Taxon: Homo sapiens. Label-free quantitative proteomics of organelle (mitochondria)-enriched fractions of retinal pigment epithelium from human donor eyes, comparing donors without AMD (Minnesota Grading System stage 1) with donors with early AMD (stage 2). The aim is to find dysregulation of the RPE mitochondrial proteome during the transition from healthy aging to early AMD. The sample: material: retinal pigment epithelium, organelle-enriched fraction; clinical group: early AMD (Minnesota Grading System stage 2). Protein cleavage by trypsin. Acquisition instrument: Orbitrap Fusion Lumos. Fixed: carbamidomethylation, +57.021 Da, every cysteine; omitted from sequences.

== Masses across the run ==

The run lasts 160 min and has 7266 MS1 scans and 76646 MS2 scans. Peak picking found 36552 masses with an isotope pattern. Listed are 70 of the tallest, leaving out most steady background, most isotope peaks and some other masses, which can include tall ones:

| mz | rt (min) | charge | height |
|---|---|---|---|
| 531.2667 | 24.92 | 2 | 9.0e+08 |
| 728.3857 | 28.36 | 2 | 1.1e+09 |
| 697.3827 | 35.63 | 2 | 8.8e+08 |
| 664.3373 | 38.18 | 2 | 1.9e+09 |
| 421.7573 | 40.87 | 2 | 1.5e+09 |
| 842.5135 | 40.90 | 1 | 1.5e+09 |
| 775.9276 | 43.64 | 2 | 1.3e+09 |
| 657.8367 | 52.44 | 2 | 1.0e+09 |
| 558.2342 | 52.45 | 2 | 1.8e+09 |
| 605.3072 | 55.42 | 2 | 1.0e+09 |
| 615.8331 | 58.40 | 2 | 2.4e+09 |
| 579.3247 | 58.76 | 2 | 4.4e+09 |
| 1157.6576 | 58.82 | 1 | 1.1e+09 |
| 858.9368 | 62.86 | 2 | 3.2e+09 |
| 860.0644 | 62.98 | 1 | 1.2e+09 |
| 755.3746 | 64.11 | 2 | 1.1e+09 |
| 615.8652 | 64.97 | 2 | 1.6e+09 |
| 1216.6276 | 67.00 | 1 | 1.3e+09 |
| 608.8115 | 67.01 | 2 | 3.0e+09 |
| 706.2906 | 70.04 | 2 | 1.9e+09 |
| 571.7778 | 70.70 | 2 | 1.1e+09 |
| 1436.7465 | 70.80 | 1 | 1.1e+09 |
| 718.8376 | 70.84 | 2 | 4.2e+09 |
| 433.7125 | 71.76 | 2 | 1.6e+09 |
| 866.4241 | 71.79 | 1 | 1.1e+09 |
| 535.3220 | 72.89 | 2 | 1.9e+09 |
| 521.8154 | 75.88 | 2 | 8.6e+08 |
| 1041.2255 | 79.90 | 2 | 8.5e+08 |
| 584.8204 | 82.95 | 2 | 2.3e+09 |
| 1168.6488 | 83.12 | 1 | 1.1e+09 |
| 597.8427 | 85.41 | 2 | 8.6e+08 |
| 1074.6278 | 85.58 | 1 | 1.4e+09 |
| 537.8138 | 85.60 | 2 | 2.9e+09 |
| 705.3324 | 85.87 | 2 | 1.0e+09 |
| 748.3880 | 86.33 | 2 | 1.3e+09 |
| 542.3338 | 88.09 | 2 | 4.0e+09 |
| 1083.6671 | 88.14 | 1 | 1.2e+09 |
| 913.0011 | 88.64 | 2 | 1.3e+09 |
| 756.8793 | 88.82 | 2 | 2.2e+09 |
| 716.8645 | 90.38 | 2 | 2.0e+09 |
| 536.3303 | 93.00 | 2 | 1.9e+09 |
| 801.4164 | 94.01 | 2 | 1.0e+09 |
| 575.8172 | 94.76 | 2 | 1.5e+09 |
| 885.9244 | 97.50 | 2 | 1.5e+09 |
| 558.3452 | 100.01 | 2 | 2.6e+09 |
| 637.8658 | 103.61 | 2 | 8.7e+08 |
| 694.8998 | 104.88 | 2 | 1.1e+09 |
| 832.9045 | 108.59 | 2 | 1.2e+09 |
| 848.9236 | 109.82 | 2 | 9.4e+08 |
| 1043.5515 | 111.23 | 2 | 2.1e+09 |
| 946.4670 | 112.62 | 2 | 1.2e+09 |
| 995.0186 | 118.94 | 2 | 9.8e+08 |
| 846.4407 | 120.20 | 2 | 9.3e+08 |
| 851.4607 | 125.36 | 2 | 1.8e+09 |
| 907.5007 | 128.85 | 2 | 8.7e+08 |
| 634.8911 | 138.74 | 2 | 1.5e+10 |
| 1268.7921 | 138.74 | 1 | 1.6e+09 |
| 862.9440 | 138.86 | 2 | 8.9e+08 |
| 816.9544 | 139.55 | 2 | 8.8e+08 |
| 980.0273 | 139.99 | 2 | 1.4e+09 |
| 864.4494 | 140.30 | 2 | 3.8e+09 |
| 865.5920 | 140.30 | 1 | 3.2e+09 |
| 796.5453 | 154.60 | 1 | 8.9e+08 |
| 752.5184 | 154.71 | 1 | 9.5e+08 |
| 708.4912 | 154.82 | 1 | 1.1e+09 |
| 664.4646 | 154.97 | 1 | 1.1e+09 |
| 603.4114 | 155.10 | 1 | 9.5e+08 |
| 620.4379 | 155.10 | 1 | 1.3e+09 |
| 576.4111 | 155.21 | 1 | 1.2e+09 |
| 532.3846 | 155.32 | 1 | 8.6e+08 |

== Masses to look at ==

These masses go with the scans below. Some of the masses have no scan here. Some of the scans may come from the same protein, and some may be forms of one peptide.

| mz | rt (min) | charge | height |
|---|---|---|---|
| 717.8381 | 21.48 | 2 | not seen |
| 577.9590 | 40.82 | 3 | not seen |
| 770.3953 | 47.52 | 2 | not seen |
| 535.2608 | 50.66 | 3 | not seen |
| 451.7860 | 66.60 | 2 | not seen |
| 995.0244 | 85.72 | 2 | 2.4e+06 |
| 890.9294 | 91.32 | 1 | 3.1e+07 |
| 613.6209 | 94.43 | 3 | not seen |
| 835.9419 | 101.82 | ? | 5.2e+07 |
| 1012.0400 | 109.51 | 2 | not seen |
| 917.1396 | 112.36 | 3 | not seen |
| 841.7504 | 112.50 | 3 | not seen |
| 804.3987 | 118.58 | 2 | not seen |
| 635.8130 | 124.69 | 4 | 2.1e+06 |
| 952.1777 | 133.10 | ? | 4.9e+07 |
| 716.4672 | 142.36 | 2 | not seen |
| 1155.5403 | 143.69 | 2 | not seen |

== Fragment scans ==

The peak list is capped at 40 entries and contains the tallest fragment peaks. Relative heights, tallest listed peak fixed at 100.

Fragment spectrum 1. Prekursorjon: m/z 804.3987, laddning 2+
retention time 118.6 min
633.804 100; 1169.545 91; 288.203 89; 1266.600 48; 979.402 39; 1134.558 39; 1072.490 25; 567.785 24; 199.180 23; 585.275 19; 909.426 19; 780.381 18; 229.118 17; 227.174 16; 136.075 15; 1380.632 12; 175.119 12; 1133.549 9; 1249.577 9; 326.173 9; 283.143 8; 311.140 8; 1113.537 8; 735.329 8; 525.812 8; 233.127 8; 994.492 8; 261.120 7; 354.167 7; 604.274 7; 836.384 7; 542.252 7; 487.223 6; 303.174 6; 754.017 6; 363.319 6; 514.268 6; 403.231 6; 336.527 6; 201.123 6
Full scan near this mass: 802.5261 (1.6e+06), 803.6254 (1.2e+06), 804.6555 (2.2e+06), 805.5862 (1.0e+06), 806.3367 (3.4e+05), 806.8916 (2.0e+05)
Ranked matches:
1. LDLPPYETFEDLR (confidence 99%)
Assigned peaks: 136.075 Imm-Y | 175.119 y(1) | 201.123 a(2) | 229.118 b(2) | 288.203 y(2) | 326.173 int DLP | 403.231 y(3) | 585.275 y(9)^2 | 633.804 y(10)^2 | 735.329 int PPYETF | 780.381 y(6) | 909.426 y(7) | 1072.490 y(8) | 1169.545 y(9) | 1249.577 y(10)-NH3 | 1266.600 y(10)

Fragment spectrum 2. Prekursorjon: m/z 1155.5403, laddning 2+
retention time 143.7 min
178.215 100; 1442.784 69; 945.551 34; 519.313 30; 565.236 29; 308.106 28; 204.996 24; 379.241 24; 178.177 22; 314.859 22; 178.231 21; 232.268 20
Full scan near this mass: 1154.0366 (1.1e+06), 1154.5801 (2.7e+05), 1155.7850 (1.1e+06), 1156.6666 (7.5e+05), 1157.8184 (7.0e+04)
Ranked matches:
1. FCGDLDCPDWVLAEISTLAK (confidence 60%)
Assigned peaks: 308.106 b(2) | 519.313 y(5) | 945.551 y(9) | 1442.784 y(13)

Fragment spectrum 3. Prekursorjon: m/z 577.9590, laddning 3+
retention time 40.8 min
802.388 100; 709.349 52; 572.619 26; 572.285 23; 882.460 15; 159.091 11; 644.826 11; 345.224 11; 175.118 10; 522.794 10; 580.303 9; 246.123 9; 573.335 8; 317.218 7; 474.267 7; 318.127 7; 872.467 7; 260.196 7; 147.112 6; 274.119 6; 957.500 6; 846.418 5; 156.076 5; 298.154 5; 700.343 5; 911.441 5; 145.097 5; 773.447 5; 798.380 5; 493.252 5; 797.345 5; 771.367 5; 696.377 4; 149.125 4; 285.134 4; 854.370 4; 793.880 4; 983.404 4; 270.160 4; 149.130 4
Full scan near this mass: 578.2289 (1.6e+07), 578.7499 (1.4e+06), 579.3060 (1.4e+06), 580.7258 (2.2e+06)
Ranked matches:
1. KWEEDRDTVVEGLR (confidence 99%)
Assigned peaks: 159.091 Imm-W | 175.118 y(1) | 298.154 b(2)-NH3 | 345.224 y(3) | 474.267 y(4) | 522.794 y(9)^2 | 572.285 precursor-NH3^3 | 572.619 precursor-NH3^3 isotope | 573.335 y(5) | 580.303 y(10)^2 | 644.826 y(11)^2 | 700.343 y(12)-H2O^2 | 709.349 y(12)^2 | 773.447 y(7) | 793.880 y(13)-NH3^2 | 802.388 y(13)^2

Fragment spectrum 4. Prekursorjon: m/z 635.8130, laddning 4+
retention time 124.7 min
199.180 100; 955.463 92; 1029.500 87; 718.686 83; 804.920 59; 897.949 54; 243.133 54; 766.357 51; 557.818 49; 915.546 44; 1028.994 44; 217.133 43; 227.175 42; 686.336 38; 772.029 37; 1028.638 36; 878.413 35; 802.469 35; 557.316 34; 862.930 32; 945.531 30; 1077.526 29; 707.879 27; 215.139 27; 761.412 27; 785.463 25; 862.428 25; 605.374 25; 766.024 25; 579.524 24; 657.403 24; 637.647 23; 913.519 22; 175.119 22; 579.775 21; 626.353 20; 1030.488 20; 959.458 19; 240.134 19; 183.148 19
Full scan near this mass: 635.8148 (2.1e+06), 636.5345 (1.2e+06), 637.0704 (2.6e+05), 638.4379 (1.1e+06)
Ranked matches:
1. ILCPFDADGHYFIDRDGLLFR (confidence 99%)
Assigned peaks: 175.119 y(1) | 199.180 a(2) | 227.175 b(2) | 605.374 y(5) | 626.353 y(10)^2 | 686.336 y(17)^3 | 707.879 y(11)^2 | 718.686 y(18)^3 | 766.357 b(13)-H2O^2 | 772.029 y(19)^3 | 804.920 y(13)^2 | 862.428 y(14)^2 | 862.930 y(14)^2 isotope | 897.949 y(15)^2 | 955.463 y(16)^2 | 1028.994 y(17)^2 | 1029.500 y(17)^2 isotope | 1077.526 y(18)^2

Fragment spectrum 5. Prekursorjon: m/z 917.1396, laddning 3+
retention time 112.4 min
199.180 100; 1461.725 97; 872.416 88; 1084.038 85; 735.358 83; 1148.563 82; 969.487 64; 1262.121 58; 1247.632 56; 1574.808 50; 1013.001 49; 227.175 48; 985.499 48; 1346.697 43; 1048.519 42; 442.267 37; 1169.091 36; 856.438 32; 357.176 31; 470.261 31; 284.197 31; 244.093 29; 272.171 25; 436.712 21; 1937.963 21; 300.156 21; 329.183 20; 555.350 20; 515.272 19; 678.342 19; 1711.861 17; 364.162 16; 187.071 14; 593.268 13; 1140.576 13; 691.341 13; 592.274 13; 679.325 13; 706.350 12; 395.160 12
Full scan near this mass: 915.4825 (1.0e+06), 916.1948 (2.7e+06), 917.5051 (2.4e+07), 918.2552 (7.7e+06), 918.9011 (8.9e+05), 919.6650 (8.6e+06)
Ranked matches:
1. ILGEGIAASPEHIDVVYLHGYGWPR (confidence 99%)
Assigned peaks: 187.071 int GE | 199.180 a(2) | 227.175 b(2) | 244.093 int GEG | 272.171 y(2) | 284.197 b(3) | 300.156 int LGE | 357.176 int LGEG | 364.162 int PEH | 436.712 y(7)^2 | 442.267 a(5) | 470.261 b(5) | 515.272 y(4) | 592.274 int PEHID | 678.342 y(5) | 691.341 int PEHIDV | 735.358 y(6) | 856.438 y(14)^2 | 872.416 y(7) | 969.487 y(16)^2 | 985.499 y(8) | 1013.001 y(17)^2 | 1048.519 y(18)^2 | 1084.038 y(19)^2 | 1140.576 y(20)^2 | 1148.563 y(9) | 1169.091 y(21)^2 | 1247.632 y(10) | 1262.121 y(23)^2 | 1346.697 y(11) | 1461.725 y(12) | 1574.808 y(13) | 1711.861 y(14) | 1937.963 y(16)

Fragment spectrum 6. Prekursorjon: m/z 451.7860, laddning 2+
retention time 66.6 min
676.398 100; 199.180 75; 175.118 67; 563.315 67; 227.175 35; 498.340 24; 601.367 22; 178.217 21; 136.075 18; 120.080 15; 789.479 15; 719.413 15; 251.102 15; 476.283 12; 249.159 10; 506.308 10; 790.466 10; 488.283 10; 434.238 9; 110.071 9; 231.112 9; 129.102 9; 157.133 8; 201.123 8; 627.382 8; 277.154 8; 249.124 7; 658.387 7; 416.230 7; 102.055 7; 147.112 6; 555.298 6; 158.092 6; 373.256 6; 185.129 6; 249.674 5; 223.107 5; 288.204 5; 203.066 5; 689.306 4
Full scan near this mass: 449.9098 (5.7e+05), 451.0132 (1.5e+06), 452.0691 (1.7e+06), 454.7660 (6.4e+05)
Ranked matches:
1. LLISSLTR (confidence 99%)
Assigned peaks: 158.092 y(1)-NH3 | 175.118 y(1) | 199.180 a(2) | 201.123 int IS | 227.175 b(2) | 476.283 y(4) | 563.315 y(5) | 658.387 y(6)-H2O | 676.398 y(6) | 789.479 y(7)

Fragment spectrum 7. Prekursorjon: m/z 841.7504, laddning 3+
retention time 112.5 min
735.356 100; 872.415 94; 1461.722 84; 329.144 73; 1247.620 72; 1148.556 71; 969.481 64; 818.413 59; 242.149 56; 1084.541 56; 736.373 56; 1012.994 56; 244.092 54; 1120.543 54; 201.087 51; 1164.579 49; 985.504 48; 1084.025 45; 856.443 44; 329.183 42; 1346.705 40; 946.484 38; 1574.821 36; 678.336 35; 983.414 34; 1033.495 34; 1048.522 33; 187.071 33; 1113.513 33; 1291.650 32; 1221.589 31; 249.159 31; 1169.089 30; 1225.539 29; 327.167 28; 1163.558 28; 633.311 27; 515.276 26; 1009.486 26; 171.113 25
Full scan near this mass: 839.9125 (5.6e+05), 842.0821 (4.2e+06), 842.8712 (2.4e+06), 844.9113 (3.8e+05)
Against scan 5, this peptide measures about 226.17 Da lighter. Recurring here: scan 5's y(12), y(13), y(14)^2, y(16)^2, y(17)^2, y(18)^2, y(19)^2 and y(21)^2. Moved by the same mass: that scan's b(5) to 244.092 (b(3) here).
Ranked matches:
1. GEGIAASPEHIDVVYLHGYGWPR (confidence 99%)
Assigned peaks: 171.113 int GI | 187.071 b(2) | 242.149 int GIA | 244.092 b(3) | 327.167 int AASP | 515.276 y(4) | 678.336 y(5) | 735.356 y(6) | 856.443 y(14)^2 | 872.415 y(7) | 969.481 y(16)^2 | 985.504 y(8) | 1012.994 y(17)^2 | 1033.495 b(20)^2 | 1048.522 y(18)^2 | 1084.025 y(19)^2 | 1148.556 y(9) | 1169.089 y(21)^2 | 1247.620 y(10) | 1346.705 y(11) | 1461.722 y(12) | 1574.821 y(13)

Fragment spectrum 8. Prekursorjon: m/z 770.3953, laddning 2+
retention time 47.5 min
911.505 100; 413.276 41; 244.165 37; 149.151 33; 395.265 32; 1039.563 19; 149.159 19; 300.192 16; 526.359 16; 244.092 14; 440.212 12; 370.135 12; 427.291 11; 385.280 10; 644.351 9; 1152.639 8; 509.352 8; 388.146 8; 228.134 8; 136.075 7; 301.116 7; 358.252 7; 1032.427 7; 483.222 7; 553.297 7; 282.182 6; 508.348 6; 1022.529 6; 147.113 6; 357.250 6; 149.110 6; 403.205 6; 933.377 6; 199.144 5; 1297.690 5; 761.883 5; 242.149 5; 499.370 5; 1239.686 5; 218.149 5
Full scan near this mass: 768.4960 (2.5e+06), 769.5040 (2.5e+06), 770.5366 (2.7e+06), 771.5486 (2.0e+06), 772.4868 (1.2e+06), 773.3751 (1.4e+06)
Ranked matches:
1. NEGSLQPAVQIGNGR (confidence 99%)
Assigned peaks: 244.092 b(2) | 301.116 b(3) | 370.135 b(4)-H2O | 388.146 b(4) | 403.205 y(4) | 483.222 b(5)-H2O | 644.351 y(6) | 761.883 precursor-NH3^2 | 911.505 y(9) | 1022.529 y(10)-NH3 | 1039.563 y(10) | 1152.639 y(11) | 1239.686 y(12)

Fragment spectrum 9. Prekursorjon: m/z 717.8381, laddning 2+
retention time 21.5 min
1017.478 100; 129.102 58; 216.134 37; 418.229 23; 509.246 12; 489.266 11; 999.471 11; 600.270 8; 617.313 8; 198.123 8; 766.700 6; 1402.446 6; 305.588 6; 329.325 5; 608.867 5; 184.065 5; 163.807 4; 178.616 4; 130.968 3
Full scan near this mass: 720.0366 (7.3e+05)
Ranked matches:
1. KSSWQGENQSQR (confidence 60%)
Assigned peaks: 198.123 b(2)-H2O | 216.134 b(2) | 600.270 b(5)-NH3 | 617.313 b(5)

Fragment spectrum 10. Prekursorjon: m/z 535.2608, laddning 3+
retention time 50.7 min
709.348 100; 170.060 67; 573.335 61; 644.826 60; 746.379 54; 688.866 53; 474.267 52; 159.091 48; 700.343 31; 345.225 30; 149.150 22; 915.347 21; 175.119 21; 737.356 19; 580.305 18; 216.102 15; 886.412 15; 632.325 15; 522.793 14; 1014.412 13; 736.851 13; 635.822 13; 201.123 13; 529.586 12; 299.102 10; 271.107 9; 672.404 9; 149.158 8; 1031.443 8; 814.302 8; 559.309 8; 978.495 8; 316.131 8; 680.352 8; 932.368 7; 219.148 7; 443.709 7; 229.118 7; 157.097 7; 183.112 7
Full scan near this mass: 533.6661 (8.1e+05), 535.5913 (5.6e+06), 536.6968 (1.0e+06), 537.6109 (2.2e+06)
Against scan 3, this peptide measures about 128.09 Da lighter. Recurring here: scan 3's y(1), y(3), y(4), y(5), y(9)^2, y(10)^2, y(11)^2 and y(12)^2.
Ranked matches:
1. WEEDRDTVVEGLR (confidence 99%)
Assigned peaks: 159.091 Imm-W | 175.119 y(1) | 183.112 int TV-H2O | 201.123 int TV | 229.118 int VE | 316.131 b(2) | 345.225 y(3) | 474.267 y(4) | 522.793 y(9)^2 | 529.586 precursor-NH3^3 | 573.335 y(5) | 580.305 y(10)^2 | 635.822 y(11)-H2O^2 | 644.826 y(11)^2 | 672.404 y(6) | 700.343 y(12)-H2O^2 | 709.348 y(12)^2 | 814.302 b(6)-NH3 | 915.347 b(7)-NH3 | 932.368 b(7) | 1014.412 b(8)-NH3 | 1031.443 b(8)

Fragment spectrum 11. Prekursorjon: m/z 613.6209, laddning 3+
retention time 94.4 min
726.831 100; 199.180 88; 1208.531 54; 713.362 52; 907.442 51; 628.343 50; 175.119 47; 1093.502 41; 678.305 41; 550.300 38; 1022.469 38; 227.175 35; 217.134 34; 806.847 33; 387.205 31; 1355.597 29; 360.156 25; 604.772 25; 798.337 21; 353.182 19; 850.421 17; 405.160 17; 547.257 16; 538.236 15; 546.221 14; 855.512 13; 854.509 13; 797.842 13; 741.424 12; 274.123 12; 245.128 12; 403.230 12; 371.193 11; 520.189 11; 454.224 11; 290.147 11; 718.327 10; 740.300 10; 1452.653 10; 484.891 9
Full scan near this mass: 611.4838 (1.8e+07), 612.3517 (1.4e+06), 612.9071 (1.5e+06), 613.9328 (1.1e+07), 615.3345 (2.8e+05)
Compared with scan 4, this peptide measures about 701.38 Da lighter. The peaks in common include that scan's b(2) and y(1). Moved by the same mass, divided by the ion's charge: that scan's y(13)^2 to 454.224 (y(7)^2 here), y(15)^2 to 547.257 (y(9)^2 here), y(16)^2 to 604.772 (y(10)^2 here), y(17)^2 to 678.305 (y(11)^2 here), y(18)^2 to 726.831 (y(12)^2 here).
Ranked matches:
1. ILCPFDADGHYFIDR (confidence 99%)
Assigned peaks: 175.119 y(1) | 199.180 a(2) | 217.134 int PF-CO | 227.175 b(2) | 245.128 int PF | 274.123 int LC | 290.147 y(2) | 360.156 int PFD | 387.205 b(3) | 403.230 y(3) | 405.160 int CPF | 454.224 y(7)^2 | 484.891 y(12)^3 | 520.189 int CPFD | 538.236 y(13)^3 | 546.221 int PFDAD | 547.257 y(9)^2 | 550.300 y(4) | 604.772 y(10)^2 | 678.305 y(11)^2 | 713.362 y(5) | 726.831 y(12)^2 | 797.842 y(13)-H2O^2 | 798.337 y(13)-NH3^2 | 806.847 y(13)^2 | 850.421 y(6) | 907.442 y(7) | 1022.469 y(8) | 1093.502 y(9) | 1208.531 y(10) | 1355.597 y(11) | 1452.653 y(12)

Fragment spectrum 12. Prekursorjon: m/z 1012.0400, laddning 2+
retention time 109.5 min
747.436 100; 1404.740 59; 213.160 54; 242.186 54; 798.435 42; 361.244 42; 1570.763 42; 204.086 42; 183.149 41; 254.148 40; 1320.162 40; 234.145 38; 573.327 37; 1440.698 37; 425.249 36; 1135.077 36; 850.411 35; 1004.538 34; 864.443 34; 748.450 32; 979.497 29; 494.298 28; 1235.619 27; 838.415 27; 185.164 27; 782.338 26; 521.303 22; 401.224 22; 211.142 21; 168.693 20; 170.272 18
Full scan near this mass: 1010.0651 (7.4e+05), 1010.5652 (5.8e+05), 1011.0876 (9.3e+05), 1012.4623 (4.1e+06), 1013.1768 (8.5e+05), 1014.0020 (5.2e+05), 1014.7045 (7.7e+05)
Ranked matches:
1. LVLKEDNTFVCTLETLK (confidence 90%)
Assigned peaks: 185.164 a(2) | 213.160 b(2) | 242.186 y(2)-H2O | 361.244 y(3) | 864.443 y(7) | 1440.698 y(12)

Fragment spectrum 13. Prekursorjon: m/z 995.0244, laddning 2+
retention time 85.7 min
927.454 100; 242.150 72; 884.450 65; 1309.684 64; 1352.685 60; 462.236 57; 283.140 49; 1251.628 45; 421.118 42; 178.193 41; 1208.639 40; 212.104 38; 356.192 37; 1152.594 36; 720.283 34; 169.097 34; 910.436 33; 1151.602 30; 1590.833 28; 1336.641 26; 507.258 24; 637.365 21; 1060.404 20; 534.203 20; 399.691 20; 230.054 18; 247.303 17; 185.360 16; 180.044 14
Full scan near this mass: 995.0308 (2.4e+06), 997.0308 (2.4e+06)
Ranked matches:
1. LQNPAITGPAVPYSR[+0.9840]EFK (confidence 30%)
Assigned peaks: 242.150 b(2) | 283.140 int NPA | 356.192 b(3) | 507.258 b(5)-NH3 | 637.365 b(6) | 910.436 y(7)-NH3 | 927.454 y(7) | 1251.628 y(11) | 1352.685 y(12)

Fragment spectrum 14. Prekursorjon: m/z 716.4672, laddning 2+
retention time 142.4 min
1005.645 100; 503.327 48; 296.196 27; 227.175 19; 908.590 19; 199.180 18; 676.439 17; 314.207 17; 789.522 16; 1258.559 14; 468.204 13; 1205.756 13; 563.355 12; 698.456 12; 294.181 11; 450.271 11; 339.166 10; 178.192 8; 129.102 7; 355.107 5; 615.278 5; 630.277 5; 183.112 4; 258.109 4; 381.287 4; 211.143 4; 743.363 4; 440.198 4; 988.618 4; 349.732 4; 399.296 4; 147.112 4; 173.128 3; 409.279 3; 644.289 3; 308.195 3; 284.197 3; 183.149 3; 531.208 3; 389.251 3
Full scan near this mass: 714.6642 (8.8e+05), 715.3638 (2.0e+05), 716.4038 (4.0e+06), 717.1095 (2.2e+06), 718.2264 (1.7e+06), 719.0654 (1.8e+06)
Ranked matches:
1. LLSLPPLPVITLR (confidence 99%)
Assigned peaks: 183.149 int LP-CO | 199.180 a(2) | 211.143 int LP | 227.175 b(2) | 296.196 b(3)-H2O | 308.195 int LPP | 314.207 b(3) | 349.732 y(6)^2 | 389.251 y(3) | 409.279 b(4)-H2O | 503.327 y(9)^2 | 698.456 y(6) | 908.590 y(8) | 988.618 y(9)-NH3 | 1005.645 y(9) | 1205.756 y(11)

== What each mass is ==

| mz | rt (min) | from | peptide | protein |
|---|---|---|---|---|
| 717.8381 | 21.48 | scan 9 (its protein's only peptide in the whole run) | KSSWQGENQSQR (uncertain) | PRDM7, if the peptide is right (rests on one peptide) |
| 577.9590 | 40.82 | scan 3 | KWEEDRDTVVEGLR | AGPAT3 |
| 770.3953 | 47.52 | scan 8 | NEGSLQPAVQIGNGR | MGAT4A |
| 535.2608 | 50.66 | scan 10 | WEEDRDTVVEGLR | AGPAT3 |
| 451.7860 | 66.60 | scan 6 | LLISSLTR | HPS5 |
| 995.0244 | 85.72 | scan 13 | LQNPAITGPAVPYSR[+0.9840]EFK (only a guess) | NEDD4L, if the peptide is right |
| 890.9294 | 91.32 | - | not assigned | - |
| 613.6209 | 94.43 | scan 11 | ILCPFDADGHYFIDR | KCTD4 |
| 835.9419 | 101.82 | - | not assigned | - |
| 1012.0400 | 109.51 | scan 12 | LVLKEDNTFVCTLETLK | KCTD4 |
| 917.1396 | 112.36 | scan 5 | ILGEGIAASPEHIDVVYLHGYGWPR | EHHADH |
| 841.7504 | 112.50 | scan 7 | GEGIAASPEHIDVVYLHGYGWPR | EHHADH |
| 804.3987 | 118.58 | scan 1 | LDLPPYETFEDLR | NEDD4L |
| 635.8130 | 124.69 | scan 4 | ILCPFDADGHYFIDRDGLLFR | KCTD4 |
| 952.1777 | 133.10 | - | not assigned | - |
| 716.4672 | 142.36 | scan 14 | LLSLPPLPVITLR | HPS5 |
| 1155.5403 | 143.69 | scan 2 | FCGDLDCPDWVLAEISTLAK (uncertain) | COMMD4, if the peptide is right |

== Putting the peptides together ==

- Scans 3 and 10: 2 peptides of 1-acyl-sn-glycerol-3-phosphate acyltransferase gamma (AGPAT3, Q9NRZ7). These scans cover residues 147-160 of its 376 residues.
- Scans 4, 11 and 12: 3 peptides of BTB/POZ domain-containing protein KCTD4 (KCTD4, Q8WVF5). These scans cover residues 67-87 and 208-224 of its 259 residues.
- Scans 5 and 7: 2 peptides of Peroxisomal bifunctional enzyme (EHHADH, Q08426). These scans cover residues 634-658 of its 723 residues.
- Scans 6 and 14: 2 peptides of BLOC-2 complex member HPS5 (HPS5, Q9UPZ3). These scans cover residues 189-196 and 263-275 of its 1129 residues.